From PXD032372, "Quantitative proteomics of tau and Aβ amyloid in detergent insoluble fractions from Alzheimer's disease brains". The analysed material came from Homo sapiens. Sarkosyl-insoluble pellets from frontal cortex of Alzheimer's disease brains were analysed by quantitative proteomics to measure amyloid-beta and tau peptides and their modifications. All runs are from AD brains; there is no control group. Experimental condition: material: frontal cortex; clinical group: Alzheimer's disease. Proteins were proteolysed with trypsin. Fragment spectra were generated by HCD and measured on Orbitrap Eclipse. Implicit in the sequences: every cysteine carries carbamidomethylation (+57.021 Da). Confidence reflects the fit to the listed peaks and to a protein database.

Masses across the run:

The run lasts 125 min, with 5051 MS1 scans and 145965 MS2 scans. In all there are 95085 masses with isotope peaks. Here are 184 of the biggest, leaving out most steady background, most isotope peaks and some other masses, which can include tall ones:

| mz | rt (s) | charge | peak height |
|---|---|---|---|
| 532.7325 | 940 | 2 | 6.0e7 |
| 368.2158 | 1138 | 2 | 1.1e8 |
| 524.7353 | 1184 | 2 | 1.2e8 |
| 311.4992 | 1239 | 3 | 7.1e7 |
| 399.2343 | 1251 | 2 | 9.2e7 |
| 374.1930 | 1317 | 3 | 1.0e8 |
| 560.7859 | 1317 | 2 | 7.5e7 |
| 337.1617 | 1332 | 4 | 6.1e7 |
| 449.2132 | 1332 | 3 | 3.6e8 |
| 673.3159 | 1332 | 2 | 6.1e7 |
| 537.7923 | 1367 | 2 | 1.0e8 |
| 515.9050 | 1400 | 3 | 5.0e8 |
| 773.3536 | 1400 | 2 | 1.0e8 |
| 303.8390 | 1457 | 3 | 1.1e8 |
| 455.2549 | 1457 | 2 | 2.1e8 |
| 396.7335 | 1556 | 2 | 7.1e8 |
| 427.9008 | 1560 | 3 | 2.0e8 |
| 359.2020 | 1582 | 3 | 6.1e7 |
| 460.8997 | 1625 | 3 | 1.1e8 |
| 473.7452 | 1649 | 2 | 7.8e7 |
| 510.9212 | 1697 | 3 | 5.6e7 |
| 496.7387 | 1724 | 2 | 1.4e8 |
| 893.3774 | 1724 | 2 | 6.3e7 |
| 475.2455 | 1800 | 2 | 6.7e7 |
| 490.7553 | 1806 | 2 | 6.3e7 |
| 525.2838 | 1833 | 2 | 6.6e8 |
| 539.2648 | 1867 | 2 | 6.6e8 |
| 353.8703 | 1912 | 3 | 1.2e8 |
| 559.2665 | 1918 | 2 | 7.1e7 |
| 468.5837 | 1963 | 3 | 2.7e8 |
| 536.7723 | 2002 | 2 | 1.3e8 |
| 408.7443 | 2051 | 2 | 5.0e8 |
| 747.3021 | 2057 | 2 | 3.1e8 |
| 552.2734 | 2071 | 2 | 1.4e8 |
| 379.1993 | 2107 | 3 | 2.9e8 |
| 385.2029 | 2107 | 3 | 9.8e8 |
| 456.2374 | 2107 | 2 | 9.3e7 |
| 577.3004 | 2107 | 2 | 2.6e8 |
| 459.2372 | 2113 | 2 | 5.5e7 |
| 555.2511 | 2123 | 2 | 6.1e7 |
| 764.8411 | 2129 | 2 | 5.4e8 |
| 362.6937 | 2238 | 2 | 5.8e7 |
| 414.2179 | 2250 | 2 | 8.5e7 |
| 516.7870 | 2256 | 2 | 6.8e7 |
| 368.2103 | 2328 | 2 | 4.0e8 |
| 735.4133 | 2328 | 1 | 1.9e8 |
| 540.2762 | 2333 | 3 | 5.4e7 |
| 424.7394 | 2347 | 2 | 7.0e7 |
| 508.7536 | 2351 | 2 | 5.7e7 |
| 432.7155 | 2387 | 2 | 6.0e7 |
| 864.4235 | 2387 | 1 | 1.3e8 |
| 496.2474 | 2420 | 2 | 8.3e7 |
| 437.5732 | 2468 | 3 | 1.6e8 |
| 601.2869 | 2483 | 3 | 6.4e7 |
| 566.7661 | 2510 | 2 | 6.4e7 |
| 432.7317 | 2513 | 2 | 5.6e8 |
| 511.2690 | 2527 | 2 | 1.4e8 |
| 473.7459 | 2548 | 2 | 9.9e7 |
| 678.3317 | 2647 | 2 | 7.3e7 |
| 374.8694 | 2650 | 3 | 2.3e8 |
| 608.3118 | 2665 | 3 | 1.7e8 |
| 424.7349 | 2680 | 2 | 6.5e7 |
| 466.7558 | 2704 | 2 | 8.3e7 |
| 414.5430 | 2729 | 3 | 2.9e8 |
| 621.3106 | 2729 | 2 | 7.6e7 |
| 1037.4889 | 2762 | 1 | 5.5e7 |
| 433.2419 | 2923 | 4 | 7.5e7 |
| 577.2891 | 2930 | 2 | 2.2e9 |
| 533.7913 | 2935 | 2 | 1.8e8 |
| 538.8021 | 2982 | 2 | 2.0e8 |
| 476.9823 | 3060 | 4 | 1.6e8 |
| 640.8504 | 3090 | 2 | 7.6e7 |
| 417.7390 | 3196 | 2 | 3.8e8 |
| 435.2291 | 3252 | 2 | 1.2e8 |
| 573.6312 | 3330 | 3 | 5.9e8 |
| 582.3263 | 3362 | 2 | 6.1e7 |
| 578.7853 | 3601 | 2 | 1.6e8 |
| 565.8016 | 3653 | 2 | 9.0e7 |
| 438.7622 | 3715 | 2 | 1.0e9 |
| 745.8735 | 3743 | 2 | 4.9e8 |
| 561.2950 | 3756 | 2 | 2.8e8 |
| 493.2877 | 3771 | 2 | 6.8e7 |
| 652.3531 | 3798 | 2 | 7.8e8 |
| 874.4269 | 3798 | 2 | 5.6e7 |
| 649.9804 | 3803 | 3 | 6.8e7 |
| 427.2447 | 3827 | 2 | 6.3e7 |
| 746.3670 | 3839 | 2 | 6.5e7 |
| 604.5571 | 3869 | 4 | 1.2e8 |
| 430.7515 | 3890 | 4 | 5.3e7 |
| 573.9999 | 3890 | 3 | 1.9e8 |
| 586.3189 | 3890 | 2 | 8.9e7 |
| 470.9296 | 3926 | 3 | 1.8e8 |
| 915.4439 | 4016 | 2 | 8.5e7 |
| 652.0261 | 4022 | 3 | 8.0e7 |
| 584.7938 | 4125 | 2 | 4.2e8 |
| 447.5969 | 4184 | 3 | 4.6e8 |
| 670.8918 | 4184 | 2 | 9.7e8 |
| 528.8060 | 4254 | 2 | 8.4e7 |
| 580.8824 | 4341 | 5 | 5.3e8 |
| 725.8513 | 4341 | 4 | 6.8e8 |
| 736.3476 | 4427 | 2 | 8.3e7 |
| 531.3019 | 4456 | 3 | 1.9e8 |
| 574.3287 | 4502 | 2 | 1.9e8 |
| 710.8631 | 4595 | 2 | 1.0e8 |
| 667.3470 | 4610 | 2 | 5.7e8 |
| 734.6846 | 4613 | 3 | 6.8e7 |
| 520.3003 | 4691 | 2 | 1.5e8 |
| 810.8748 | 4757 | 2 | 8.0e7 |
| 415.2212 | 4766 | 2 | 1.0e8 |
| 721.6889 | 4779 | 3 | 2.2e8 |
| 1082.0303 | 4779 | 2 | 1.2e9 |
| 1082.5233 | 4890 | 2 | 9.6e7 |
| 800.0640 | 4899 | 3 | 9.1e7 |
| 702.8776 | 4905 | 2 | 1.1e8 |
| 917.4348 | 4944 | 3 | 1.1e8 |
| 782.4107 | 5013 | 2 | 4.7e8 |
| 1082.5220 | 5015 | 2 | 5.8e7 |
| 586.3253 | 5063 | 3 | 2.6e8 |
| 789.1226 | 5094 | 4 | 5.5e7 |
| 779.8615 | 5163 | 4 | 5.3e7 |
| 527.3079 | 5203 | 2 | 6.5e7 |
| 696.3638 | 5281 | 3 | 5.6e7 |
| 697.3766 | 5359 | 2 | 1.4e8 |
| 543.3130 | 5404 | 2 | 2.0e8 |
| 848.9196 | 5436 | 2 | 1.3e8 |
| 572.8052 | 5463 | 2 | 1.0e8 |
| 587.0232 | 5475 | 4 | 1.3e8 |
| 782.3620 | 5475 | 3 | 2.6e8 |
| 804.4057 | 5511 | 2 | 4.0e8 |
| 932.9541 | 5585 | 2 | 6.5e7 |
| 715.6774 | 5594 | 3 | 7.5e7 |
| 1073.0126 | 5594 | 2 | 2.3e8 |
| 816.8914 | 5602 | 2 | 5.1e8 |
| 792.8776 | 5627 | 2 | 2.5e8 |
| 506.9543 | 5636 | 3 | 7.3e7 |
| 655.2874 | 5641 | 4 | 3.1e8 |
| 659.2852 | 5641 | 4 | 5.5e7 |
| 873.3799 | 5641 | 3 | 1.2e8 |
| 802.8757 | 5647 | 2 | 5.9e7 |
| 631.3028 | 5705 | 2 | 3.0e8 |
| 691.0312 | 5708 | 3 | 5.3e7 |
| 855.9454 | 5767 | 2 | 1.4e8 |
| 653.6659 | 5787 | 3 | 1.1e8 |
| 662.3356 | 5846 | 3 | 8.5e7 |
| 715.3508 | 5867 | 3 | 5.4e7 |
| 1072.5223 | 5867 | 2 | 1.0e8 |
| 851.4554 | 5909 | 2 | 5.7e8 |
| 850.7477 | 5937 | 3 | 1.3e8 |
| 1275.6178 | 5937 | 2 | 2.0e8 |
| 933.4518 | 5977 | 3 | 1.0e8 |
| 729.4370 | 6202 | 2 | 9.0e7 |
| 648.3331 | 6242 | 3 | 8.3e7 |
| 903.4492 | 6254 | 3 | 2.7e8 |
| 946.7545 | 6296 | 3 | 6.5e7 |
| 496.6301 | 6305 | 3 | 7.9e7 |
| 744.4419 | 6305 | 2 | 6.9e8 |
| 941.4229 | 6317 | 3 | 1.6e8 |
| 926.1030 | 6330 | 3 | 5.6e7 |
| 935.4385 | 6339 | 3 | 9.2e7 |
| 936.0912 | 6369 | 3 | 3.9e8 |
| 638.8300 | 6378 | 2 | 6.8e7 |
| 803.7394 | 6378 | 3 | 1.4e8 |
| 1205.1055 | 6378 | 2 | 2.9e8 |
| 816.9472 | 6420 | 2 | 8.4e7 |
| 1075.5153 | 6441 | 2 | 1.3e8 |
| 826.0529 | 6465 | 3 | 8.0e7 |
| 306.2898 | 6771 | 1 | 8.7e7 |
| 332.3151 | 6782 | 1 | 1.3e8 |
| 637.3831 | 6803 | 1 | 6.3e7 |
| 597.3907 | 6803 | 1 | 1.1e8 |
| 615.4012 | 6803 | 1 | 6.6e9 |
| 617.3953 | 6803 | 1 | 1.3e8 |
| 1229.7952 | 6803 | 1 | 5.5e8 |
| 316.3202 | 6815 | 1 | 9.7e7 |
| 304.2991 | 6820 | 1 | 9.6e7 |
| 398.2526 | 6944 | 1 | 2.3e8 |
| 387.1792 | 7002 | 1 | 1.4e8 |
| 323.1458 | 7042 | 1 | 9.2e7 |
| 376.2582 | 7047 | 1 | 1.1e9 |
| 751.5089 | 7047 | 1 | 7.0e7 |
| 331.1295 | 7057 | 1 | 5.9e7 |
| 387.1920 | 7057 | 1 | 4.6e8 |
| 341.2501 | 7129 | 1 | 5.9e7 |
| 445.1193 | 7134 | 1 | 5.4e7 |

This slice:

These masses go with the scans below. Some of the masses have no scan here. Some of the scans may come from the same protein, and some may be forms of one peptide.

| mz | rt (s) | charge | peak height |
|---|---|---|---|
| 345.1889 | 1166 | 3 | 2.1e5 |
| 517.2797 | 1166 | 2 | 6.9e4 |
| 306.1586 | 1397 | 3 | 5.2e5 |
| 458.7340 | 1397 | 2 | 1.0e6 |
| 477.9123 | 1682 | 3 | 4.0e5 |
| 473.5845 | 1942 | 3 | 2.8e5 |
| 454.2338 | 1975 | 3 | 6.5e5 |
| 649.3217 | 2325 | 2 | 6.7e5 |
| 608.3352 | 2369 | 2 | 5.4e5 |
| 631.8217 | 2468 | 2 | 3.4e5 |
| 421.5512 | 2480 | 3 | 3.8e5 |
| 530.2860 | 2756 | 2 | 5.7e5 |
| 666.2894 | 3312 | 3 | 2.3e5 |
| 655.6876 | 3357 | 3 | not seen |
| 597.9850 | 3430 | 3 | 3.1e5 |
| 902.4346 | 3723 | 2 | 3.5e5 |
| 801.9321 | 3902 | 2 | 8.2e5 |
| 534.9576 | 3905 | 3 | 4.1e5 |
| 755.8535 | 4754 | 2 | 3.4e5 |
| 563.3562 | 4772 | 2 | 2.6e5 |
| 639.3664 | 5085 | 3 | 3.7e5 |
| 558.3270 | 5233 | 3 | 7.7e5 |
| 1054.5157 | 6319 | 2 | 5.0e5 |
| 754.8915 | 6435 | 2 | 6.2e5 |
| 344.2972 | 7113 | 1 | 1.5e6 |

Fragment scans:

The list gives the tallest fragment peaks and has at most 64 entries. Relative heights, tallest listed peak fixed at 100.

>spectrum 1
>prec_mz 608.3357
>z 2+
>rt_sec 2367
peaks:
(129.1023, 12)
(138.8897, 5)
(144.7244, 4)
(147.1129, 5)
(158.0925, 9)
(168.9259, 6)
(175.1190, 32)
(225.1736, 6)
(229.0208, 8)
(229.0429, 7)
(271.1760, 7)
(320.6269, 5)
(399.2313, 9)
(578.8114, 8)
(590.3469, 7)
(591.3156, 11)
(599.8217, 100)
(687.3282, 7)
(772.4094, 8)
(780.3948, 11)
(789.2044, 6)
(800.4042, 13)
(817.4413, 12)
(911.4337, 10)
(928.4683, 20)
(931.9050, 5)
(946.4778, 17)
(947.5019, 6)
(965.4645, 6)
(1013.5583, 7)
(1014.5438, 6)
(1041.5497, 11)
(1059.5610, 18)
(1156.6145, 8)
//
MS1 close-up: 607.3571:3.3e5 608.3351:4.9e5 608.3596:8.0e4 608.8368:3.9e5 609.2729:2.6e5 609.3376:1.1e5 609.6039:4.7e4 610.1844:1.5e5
Rank 1: RLEQCLQLR [99%]
Ions assigned:
175.1190 → y1
817.4413 → y6
946.4778 → y7
1059.5610 → y8
399.2313 → b3
687.3282 → b5
800.4042 → b6
928.4683 → b7
1041.5497 → b8
158.0925 → y1-NH3
271.1760 → y2-NH3
911.4337 → b7-NH3
772.4094 → a6
1013.5583 → a8
599.8217 → precursor-NH3 2+

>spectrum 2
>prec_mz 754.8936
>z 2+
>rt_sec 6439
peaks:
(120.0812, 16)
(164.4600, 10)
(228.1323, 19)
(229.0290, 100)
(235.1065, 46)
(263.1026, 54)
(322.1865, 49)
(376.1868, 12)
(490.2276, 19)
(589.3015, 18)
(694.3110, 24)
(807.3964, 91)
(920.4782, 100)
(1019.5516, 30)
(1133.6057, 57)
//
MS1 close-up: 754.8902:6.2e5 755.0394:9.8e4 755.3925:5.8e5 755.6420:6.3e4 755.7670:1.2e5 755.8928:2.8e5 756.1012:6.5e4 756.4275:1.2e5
Rank 1: DFINVILQEDFR [99%]
Ions assigned:
322.1865 → y2
694.3110 → y5
807.3964 → y6
920.4782 → y7
1019.5516 → y8
1133.6057 → y9
263.1026 → b2
376.1868 → b3
490.2276 → b4
589.3015 → b5
235.1065 → a2
228.1323 → internal IN
120.0812 → immonium F

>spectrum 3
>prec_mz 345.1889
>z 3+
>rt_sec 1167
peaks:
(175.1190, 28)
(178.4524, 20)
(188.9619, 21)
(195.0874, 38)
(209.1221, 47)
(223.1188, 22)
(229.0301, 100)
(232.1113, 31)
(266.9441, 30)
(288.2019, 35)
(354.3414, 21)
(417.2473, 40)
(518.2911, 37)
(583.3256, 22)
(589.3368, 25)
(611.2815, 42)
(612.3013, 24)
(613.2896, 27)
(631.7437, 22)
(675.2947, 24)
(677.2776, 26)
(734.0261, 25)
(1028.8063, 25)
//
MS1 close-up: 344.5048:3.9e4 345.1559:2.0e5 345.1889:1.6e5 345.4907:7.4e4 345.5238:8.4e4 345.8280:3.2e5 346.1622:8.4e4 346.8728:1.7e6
Rank 1: GHIHATEIR [99%]
Ions assigned:
175.1190 → y1
288.2019 → y2
417.2473 → y3
518.2911 → y4
589.3368 → y5
195.0874 → b2
223.1188 → b4 2+

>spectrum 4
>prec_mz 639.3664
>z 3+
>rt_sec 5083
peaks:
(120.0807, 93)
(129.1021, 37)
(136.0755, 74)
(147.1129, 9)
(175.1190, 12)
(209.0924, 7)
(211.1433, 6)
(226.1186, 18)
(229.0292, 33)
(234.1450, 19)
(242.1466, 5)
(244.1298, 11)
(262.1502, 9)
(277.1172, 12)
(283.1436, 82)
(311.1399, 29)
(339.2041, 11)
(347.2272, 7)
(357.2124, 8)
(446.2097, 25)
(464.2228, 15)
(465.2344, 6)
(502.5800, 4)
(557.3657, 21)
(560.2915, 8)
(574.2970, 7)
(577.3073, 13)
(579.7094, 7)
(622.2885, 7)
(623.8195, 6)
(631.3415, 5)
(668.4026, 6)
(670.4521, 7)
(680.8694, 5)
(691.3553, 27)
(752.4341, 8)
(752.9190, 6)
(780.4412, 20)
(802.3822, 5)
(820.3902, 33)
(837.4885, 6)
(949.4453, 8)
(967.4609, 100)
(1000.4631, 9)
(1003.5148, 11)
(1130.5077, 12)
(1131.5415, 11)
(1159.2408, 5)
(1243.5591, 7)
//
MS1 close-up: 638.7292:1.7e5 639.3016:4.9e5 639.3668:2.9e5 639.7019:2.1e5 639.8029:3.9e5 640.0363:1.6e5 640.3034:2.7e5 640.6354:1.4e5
Rank 1: DKLGPAAEIDHVIPLISK [90%]
Ions assigned:
147.1129 → y1
234.1450 → y2
347.2272 → y3
557.3657 → y5
670.4521 → y6
780.4412 → y15 2+
244.1298 → b2
357.2124 → b3
574.2970 → b11 2+
623.8195 → b12 2+
129.1021 → y1-H2O
226.1186 → b2-H2O
339.2041 → b3-H2O

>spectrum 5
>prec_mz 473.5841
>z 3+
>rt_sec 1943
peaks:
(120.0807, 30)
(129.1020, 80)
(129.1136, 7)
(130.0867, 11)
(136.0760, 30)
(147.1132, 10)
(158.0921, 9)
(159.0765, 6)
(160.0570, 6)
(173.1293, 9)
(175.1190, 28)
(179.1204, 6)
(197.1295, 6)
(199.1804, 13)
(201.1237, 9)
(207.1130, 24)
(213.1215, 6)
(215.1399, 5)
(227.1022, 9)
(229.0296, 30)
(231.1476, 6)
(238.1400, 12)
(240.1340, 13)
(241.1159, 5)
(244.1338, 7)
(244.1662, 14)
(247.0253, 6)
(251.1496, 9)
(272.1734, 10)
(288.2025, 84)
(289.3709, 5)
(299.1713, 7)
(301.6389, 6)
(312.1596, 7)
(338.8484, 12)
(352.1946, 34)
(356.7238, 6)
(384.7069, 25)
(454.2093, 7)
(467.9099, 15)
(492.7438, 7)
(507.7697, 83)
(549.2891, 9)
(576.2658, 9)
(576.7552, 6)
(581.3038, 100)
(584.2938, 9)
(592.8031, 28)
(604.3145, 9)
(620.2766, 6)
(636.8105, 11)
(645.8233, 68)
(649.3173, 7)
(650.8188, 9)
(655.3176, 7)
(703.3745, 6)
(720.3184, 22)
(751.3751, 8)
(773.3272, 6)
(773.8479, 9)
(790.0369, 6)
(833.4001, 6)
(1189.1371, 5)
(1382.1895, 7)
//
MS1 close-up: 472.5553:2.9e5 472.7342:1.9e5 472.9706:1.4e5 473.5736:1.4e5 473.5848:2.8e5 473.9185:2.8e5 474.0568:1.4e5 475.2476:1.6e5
Rank 1: KEFPVDVEGSRR [99%]
Ions assigned:
175.1190 → y1
238.1400 → y4 2+
604.3145 → y5
352.1946 → y6 2+
507.7697 → y9 2+
338.8484 → y9 3+
581.3038 → y10 2+
645.8233 → y11 2+
158.0921 → y1-NH3
240.1340 → b2-H2O
241.1159 → b2-NH3
467.9099 → precursor-NH3 3+
197.1295 → internal PV
120.0807 → immonium F
129.1136 → immonium R

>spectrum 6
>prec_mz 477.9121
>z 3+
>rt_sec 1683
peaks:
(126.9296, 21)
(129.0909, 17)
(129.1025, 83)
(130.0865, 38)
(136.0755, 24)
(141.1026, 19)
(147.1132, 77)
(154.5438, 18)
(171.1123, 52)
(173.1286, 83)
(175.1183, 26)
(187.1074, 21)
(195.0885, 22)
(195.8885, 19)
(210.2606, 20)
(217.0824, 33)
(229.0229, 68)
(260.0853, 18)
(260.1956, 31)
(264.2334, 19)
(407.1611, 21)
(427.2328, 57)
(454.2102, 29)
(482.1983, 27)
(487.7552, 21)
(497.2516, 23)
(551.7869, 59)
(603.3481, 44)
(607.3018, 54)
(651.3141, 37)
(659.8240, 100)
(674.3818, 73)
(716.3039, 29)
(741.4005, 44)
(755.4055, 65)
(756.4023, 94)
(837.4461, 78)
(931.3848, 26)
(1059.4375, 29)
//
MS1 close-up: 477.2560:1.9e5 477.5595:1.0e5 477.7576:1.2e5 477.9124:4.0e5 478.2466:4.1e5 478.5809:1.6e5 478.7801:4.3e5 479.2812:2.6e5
Rank 1: LSEAGHYASQQIK [99%]
Ions assigned:
147.1132 → y1
260.1956 → y2
603.3481 → y5
674.3818 → y6
837.4461 → y7
487.7552 → y8 2+
551.7869 → y10 2+
659.8240 → y12 2+
129.1025 → y1-H2O
130.0865 → y1-NH3
607.3018 → y11-H2O 2+
651.3141 → y12-NH3 2+
173.1286 → a2
195.0885 → internal GH
217.0824 → internal SE
136.0755 → immonium Y

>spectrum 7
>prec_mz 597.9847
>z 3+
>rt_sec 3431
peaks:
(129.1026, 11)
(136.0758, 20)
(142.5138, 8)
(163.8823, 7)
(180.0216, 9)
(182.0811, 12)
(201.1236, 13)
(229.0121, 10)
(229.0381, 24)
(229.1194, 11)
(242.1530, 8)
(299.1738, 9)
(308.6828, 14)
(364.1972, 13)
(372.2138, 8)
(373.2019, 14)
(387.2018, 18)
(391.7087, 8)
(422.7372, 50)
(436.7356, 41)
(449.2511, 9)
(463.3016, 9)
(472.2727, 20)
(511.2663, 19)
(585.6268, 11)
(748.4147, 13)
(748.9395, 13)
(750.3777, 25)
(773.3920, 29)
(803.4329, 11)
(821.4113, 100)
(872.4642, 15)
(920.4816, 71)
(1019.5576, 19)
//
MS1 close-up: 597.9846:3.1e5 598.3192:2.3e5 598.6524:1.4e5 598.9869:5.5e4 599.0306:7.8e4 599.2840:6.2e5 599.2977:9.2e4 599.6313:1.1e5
Rank 1: DRKPFEVVAERPVSY [90%]
Ions assigned:
182.0811 → y1
750.3777 → y6
821.4113 → y7
920.4816 → y8
1019.5576 → y9
773.3920 → b6
387.2018 → b6 2+
872.4642 → b7
436.7356 → b7 2+
201.1236 → internal EV-CO
229.1194 → internal EV
136.0758 → immonium Y

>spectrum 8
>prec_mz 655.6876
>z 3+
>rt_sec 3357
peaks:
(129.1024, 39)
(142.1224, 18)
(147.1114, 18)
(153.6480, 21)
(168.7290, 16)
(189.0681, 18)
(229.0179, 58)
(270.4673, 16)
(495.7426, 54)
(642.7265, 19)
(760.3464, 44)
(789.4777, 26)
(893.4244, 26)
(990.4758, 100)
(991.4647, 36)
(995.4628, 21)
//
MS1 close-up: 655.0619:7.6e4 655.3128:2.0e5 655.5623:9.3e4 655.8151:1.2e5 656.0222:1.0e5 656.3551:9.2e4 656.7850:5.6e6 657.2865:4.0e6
Rank 1: KLVTYLASVPSEDVCKR [60%] / none of these [40%]
Ions assigned:
893.4244 → y7
990.4758 → y8
495.7426 → y8 2+
789.4777 → b7

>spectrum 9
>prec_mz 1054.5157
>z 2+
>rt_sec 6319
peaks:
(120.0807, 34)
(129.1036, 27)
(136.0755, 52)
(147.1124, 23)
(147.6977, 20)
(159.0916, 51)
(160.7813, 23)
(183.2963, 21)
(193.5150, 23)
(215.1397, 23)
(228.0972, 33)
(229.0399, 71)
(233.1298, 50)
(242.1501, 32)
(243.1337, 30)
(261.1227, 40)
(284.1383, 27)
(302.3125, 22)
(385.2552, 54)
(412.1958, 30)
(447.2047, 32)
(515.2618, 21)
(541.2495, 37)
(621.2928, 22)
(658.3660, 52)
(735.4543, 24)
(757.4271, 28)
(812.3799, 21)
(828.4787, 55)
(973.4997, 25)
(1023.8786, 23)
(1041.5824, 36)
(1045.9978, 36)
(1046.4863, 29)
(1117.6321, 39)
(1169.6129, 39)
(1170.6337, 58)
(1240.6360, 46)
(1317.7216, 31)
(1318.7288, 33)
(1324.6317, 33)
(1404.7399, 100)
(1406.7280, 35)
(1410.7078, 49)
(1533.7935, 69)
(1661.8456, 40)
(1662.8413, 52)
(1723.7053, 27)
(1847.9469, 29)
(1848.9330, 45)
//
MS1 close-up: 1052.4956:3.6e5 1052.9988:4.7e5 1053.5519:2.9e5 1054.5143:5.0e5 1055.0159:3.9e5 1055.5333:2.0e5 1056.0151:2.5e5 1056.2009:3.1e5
Rank 1: YPWQESFENVAVCLPLR [99%]
Ions assigned:
385.2552 → y3
658.3660 → y5
757.4271 → y6
828.4787 → y7
1041.5824 → y9
1170.6337 → y10
1317.7216 → y11
1404.7399 → y12
1533.7935 → y13
1661.8456 → y14
1847.9469 → y15
261.1227 → b2
447.2047 → b3
233.1298 → a2
1045.9978 → precursor-NH3 2+
284.1383 → internal PW
412.1958 → internal PWQ
120.0807 → immonium F
136.0755 → immonium Y
159.0916 → immonium W
1318.7288 → y11 M+1
1662.8413 → y14 M+1

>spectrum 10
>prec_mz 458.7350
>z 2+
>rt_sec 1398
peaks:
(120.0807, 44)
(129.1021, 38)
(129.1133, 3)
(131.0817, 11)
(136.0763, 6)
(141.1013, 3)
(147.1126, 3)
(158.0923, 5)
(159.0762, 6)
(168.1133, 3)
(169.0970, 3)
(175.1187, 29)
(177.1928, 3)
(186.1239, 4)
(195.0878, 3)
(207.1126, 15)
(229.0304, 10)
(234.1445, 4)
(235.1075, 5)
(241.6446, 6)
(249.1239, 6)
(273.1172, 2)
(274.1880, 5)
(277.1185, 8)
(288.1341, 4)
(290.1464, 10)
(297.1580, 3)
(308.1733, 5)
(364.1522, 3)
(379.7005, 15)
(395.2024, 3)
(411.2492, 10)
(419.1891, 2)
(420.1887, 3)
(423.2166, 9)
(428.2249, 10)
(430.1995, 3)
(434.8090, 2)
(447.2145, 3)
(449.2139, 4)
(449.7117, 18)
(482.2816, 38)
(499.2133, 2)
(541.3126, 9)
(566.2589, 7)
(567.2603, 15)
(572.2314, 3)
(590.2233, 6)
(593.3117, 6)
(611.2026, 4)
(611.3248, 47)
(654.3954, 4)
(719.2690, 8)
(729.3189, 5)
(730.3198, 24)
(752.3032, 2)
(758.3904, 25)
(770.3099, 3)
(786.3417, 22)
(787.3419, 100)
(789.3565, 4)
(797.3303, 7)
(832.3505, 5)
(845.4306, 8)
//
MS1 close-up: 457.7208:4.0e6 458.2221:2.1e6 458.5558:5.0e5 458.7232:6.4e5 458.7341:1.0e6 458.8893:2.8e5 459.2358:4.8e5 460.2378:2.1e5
Rank 1: ASFEAHVR [99%]
Ions assigned:
175.1187 → y1
274.1880 → y2
411.2492 → y3
482.2816 → y4
241.6446 → y4 2+
611.3248 → y5
758.3904 → y6
379.7005 → y6 2+
845.4306 → y7
423.2166 → y7 2+
159.0762 → b2
158.0923 → y1-NH3
593.3117 → y5-H2O
297.1580 → y5-H2O 2+
288.1341 → b3-H2O
131.0817 → a2
308.1733 → internal AHV
364.1522 → internal SFE
120.0807 → immonium F
129.1133 → immonium R
Further peaks fit a co-eluting peptide: KGDECELLGHSK, charge 3, m/z 458.22; its peaks: y1 147.1126, b2 186.1239, y2 234.1445, y4 428.2249, y5 541.3126, b5 590.2233, y6 654.3954, b6 719.2690, b7 832.3505

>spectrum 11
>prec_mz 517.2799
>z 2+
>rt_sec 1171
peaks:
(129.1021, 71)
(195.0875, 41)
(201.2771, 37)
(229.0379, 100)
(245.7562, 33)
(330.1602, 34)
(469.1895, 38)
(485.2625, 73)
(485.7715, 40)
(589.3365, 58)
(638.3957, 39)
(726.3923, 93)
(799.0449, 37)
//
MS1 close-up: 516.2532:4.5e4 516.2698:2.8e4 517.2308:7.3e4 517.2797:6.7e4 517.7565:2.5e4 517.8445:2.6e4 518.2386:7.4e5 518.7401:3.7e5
Rank 1: GHIHATEIR [90%]
Ions assigned:
589.3365 → y5
726.3923 → y6
195.0875 → b2

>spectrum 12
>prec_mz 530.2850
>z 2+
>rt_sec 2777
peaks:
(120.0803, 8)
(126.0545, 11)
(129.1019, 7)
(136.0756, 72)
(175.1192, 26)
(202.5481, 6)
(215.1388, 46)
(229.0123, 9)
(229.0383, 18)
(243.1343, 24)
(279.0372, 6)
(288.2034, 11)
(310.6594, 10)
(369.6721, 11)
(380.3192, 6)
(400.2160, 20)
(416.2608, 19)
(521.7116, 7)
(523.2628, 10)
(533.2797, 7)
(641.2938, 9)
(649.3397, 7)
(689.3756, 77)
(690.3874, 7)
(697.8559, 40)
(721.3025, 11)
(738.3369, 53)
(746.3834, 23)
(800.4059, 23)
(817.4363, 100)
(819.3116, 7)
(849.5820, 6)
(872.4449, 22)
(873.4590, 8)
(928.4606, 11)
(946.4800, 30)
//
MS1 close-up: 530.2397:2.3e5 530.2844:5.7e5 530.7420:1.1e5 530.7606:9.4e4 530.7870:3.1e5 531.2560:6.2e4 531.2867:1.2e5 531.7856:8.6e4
Against scan 1, this peptide measures about 156.10 Da lighter. The peaks in common include scan 1's y1, y6 and y7. Shifted by that mass: scan 1's b3 to 243.1343 (b2 here).
Rank 1: LEQCLQLR [99%]
Ions assigned:
175.1192 → y1
288.2034 → y2
416.2608 → y3
689.3756 → y5
817.4363 → y6
946.4800 → y7
243.1343 → b2
800.4059 → y6-NH3
928.4606 → y7-H2O
215.1388 → a2

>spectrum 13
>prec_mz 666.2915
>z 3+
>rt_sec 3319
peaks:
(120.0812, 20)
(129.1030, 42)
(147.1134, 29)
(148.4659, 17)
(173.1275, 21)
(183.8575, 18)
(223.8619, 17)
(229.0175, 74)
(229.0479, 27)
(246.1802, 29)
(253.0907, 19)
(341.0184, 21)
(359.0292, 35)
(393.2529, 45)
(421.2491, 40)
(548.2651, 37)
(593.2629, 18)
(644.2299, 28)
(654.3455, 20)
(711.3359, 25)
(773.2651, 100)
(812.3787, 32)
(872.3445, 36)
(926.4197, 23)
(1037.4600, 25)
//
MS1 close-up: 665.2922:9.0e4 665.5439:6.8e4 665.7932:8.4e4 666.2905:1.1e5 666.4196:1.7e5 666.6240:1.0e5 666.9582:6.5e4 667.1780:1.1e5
Rank 1: HDDFEEVAQNTYTNADK [99%]
Ions assigned:
147.1134 → y1
548.2651 → y5
711.3359 → y6
812.3787 → y7
926.4197 → y8
253.0907 → b2
644.2299 → b5
773.2651 → b6
872.3445 → b7
129.1030 → y1-H2O
1037.4600 → y9-NH3
120.0812 → immonium F

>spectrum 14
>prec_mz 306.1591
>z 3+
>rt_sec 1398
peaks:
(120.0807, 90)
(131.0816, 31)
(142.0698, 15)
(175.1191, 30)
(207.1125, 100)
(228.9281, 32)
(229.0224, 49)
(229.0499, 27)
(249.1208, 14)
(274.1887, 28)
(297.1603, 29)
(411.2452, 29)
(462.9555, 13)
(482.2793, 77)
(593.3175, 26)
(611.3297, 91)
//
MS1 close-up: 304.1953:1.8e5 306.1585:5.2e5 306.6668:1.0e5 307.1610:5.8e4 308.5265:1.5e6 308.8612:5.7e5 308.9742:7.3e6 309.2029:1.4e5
Same neutral mass as scan 10, in a different charge state and at about the same time. Recurring here: that scan's y1, y2, y3, y4 and y5.
Rank 1: ASFEAHVR [99%]
Ions assigned:
175.1191 → y1
274.1887 → y2
411.2452 → y3
482.2793 → y4
611.3297 → y5
593.3175 → y5-H2O
297.1603 → y5-H2O 2+
131.0816 → a2
120.0807 → immonium F

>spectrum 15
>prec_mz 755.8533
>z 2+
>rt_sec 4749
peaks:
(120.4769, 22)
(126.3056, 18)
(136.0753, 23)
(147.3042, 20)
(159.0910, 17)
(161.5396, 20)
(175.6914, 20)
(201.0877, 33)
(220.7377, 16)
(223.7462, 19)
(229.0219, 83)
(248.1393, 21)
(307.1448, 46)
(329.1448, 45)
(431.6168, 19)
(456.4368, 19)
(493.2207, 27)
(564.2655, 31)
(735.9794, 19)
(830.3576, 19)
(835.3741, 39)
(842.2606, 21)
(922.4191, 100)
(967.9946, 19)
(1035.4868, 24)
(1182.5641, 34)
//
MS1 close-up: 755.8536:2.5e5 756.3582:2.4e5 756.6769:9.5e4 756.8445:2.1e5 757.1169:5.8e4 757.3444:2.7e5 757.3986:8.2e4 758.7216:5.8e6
Rank 1: AEQFLSGVDAWCK [99%]
Ions assigned:
307.1448 → y2
493.2207 → y3
564.2655 → y4
835.3741 → y7
922.4191 → y8
1035.4868 → y9
1182.5641 → y10
201.0877 → b2
329.1448 → b3
159.0910 → immonium W

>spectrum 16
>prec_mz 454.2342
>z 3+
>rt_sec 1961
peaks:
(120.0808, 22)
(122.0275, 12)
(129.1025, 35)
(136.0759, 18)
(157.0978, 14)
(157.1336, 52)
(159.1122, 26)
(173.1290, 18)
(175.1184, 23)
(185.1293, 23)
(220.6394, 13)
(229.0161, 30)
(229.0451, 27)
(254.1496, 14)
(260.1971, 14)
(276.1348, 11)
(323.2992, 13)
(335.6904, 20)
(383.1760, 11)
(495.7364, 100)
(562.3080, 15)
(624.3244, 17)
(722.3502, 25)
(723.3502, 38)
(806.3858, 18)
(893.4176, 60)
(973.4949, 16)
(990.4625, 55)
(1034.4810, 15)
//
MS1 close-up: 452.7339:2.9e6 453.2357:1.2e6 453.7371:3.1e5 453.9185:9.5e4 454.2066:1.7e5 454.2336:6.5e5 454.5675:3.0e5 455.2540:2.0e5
Rank 1: LASVPSEDVCKR [99%]
Ions assigned:
175.1184 → y1
562.3080 → y4
806.3858 → y6
893.4176 → y7
990.4625 → y8
495.7364 → y8 2+
185.1293 → b2
254.1496 → b3-H2O
157.1336 → a2

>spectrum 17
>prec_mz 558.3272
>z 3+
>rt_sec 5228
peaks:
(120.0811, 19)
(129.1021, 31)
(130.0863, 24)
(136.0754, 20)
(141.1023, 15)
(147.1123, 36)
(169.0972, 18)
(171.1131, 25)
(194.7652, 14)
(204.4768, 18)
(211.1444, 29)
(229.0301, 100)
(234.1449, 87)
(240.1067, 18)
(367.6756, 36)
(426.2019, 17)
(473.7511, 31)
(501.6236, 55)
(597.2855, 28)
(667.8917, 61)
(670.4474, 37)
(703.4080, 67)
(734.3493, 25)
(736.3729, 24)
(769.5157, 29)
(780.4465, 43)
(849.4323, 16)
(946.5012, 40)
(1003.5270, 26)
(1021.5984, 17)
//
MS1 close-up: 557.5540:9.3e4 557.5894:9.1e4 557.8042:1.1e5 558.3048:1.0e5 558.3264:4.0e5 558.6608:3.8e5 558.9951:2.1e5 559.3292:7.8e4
Against scan 4, this peptide measures about 243.12 Da lighter. Recurring here: that scan's y1, y2, y6 and y15 2+.
Rank 1: LGPAAEIDHVIPLISK [99%]
Ions assigned:
147.1123 → y1
234.1449 → y2
670.4474 → y6
769.5157 → y7
1021.5984 → y9
667.8917 → y12 2+
703.4080 → y13 2+
501.6236 → y14 3+
780.4465 → y15 2+
171.1131 → b2
1003.5270 → b10
129.1021 → y1-H2O
130.0863 → y1-NH3
141.1023 → internal PA-CO
169.0972 → internal PA
211.1444 → internal IP
597.2855 → internal PAAEID

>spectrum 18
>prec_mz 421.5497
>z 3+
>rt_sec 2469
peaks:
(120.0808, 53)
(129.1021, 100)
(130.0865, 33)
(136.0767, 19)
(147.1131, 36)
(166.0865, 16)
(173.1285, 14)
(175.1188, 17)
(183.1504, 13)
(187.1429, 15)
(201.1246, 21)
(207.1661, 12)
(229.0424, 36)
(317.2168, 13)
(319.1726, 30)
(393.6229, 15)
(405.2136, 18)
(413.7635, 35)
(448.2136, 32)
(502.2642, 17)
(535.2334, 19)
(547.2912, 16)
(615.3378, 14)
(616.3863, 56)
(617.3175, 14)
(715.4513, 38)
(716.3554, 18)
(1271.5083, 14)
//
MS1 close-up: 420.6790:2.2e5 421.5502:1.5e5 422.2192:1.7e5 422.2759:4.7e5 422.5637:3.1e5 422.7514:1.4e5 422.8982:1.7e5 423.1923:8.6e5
Rank 1: KEFPVDVEGSR [99%]
Ions assigned:
175.1188 → y1
319.1726 → y3
448.2136 → y4
547.2912 → y5
405.2136 → b3
502.2642 → b4
716.3554 → b6
120.0808 → immonium F

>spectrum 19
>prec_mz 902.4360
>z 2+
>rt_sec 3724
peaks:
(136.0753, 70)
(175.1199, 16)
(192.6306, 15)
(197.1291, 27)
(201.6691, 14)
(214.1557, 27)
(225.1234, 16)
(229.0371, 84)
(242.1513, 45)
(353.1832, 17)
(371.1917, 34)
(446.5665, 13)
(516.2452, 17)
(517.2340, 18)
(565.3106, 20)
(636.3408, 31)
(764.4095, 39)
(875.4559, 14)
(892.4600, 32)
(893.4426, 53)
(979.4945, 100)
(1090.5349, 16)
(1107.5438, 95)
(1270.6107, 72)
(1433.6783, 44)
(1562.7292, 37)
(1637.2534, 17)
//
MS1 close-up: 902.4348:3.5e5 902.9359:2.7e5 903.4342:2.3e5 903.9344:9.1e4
Rank 1: QLEYYQSQQASGFVR [99%]
Ions assigned:
175.1199 → y1
565.3106 → y5
636.3408 → y6
764.4095 → y7
892.4600 → y8
979.4945 → y9
1107.5438 → y10
1270.6107 → y11
1433.6783 → y12
1562.7292 → y13
242.1513 → b2
371.1917 → b3
1090.5349 → y10-NH3
225.1234 → b2-NH3
353.1832 → b3-H2O
516.2452 → b4-H2O
517.2340 → b4-NH3
214.1557 → a2
893.4426 → precursor-H2O 2+
136.0753 → immonium Y

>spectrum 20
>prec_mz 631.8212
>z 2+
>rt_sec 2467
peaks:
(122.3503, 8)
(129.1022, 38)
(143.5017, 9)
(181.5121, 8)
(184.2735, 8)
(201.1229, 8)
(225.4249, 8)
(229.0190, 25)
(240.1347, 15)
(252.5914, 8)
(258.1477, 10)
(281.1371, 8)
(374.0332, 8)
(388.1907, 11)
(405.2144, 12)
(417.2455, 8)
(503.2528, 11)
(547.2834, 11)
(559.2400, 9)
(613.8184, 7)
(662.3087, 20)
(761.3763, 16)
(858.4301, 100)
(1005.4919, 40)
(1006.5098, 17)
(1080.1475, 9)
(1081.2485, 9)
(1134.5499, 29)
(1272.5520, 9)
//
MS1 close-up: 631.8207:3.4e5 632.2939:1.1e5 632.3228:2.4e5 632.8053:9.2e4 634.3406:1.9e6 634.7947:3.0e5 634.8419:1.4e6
Rank 1: KEFPVDVEGSR [99%]
Ions assigned:
547.2834 → y5
662.3087 → y6
761.3763 → y7
858.4301 → y8
1005.4919 → y9
503.2528 → y9 2+
1134.5499 → y10
258.1477 → b2
405.2144 → b3
240.1347 → b2-H2O
388.1907 → b3-NH3

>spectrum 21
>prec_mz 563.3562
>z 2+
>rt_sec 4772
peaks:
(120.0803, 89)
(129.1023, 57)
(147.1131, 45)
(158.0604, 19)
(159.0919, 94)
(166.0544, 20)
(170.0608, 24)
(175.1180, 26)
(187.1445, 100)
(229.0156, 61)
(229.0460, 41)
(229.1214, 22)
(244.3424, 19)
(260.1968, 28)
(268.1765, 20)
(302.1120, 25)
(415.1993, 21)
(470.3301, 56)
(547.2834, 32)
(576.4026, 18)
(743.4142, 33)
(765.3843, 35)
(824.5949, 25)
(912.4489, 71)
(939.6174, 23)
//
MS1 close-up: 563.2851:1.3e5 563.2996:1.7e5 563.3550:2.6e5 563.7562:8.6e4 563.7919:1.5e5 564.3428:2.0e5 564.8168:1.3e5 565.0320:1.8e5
Rank 1: WDLIKPLLK [99%]
Ions assigned:
147.1131 → y1
260.1968 → y2
470.3301 → y4
824.5949 → y7
939.6174 → y8
302.1120 → b2
415.1993 → b3
129.1023 → y1-H2O
159.0919 → immonium W

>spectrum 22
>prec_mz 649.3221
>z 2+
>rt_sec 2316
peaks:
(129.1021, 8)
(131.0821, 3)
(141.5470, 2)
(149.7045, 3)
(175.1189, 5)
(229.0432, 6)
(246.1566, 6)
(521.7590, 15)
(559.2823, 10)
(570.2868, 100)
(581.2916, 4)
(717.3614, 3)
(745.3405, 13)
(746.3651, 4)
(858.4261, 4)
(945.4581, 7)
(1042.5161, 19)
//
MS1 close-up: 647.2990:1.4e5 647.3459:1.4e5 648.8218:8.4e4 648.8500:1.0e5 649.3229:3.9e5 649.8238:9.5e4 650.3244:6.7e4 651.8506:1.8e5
Rank 1: SAPPSLGEPSEAR [99%]
Ions assigned:
175.1189 → y1
246.1566 → y2
559.2823 → y5
745.3405 → y7
858.4261 → y8
945.4581 → y9
1042.5161 → y10
521.7590 → y10 2+
570.2868 → y11 2+
131.0821 → a2
581.2916 → internal PPSLGE

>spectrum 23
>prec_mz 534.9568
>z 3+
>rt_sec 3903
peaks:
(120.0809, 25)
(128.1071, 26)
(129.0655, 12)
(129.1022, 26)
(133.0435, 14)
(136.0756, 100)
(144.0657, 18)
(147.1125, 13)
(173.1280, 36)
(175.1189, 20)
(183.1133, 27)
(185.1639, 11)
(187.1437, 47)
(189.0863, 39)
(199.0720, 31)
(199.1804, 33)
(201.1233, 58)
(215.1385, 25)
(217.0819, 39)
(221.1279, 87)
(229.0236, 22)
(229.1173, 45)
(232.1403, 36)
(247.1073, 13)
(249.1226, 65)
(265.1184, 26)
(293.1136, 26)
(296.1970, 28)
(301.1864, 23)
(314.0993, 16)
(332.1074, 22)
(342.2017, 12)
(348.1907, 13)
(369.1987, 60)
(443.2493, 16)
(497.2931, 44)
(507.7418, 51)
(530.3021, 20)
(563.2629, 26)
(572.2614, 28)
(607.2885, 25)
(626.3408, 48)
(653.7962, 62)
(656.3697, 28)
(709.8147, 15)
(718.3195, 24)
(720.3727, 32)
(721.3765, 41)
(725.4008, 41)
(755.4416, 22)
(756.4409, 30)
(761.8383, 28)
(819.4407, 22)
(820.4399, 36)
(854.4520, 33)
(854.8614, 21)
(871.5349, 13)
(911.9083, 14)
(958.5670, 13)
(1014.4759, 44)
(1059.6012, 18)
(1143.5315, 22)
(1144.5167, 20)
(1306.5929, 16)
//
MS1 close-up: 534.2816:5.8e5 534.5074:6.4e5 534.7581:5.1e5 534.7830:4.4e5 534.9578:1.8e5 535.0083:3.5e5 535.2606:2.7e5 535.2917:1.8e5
Rank 1: DTDLVTSSELLKPGK [90%]
Ions assigned:
147.1125 → y1
301.1864 → y3
871.5349 → y8
958.5670 → y9
1059.6012 → y10
530.3021 → y10 2+
217.0819 → b2
332.1074 → b3
129.1022 → y1-H2O
199.0720 → b2-H2O
314.0993 → b3-H2O
720.3727 → b14-NH3 2+
189.0863 → a2
Further peaks fit a co-eluting peptide: VTLLDASEYECEVEKHGR, charge 4, m/z 534.51; its peaks: y1 175.1189, b2 201.1233, y2 232.1403, y3 369.1987, y4 497.2931, y6 725.4008, y7 854.4520, y8 1014.4759

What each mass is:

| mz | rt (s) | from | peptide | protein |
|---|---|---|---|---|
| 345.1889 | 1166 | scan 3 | GHIHATEIR | KALRN |
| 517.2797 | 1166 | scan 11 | GHIHATEIR | KALRN |
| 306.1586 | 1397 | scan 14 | ASFEAHVR | ZNF365 |
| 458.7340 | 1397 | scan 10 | ASFEAHVR | ZNF365 |
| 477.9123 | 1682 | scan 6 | LSEAGHYASQQIK | KALRN |
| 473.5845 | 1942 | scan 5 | KEFPVDVEGSRR | KALRN |
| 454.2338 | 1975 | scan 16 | LASVPSEDVCKR | KALRN |
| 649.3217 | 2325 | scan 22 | SAPPSLGEPSEAR | KALRN |
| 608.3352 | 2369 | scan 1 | RLEQCLQLR | KALRN |
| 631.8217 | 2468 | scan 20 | KEFPVDVEGSR | KALRN |
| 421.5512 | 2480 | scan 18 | KEFPVDVEGSR | KALRN |
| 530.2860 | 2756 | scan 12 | LEQCLQLR | KALRN (or a close relative) |
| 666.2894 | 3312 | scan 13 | HDDFEEVAQNTYTNADK | KALRN |
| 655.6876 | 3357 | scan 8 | KLVTYLASVPSEDVCKR (uncertain) | KALRN, if the peptide is right |
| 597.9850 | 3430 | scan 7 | DRKPFEVVAERPVSY | ZNF365 |
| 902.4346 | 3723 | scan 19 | QLEYYQSQQASGFVR | ZNF365 |
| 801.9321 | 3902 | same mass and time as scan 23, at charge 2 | DTDLVTSSELLKPGK | ZNF365 |
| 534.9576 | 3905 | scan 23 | DTDLVTSSELLKPGK | ZNF365 |
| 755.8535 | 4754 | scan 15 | AEQFLSGVDAWCK | KALRN |
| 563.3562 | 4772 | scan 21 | WDLIKPLLK | KALRN |
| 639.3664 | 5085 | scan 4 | DKLGPAAEIDHVIPLISK | KALRN |
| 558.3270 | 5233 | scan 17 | LGPAAEIDHVIPLISK | KALRN |
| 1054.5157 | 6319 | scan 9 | YPWQESFENVAVCLPLR | ZNF365 |
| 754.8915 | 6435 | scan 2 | DFINVILQEDFR | KALRN |
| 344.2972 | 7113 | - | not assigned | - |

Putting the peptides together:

- Scans 1, 2, 3, 4, 5, 6, 11, 12, 13, 15, 16, 17, 18, 20, 21 and 22: 14 peptides of Kalirin (KALRN, O60229). These scans cover residues 81-92, 105-113, 214-225, 378-390, 424-436, 580-596, 710-722, 885-893, 1037-1054, 1202-1210 and 2913-2924 of its 2986 residues. 1 of the peptides could also come from a close relative. Scan 8 may belong here too.
- Scans 7, 9, 10, 14, 19 and 23: 5 peptides of Protein ZNF365 (ZNF365, Q70YC5). These scans cover residues 11-27, 70-84, 111-125, 155-162 and 288-302 of its 407 residues.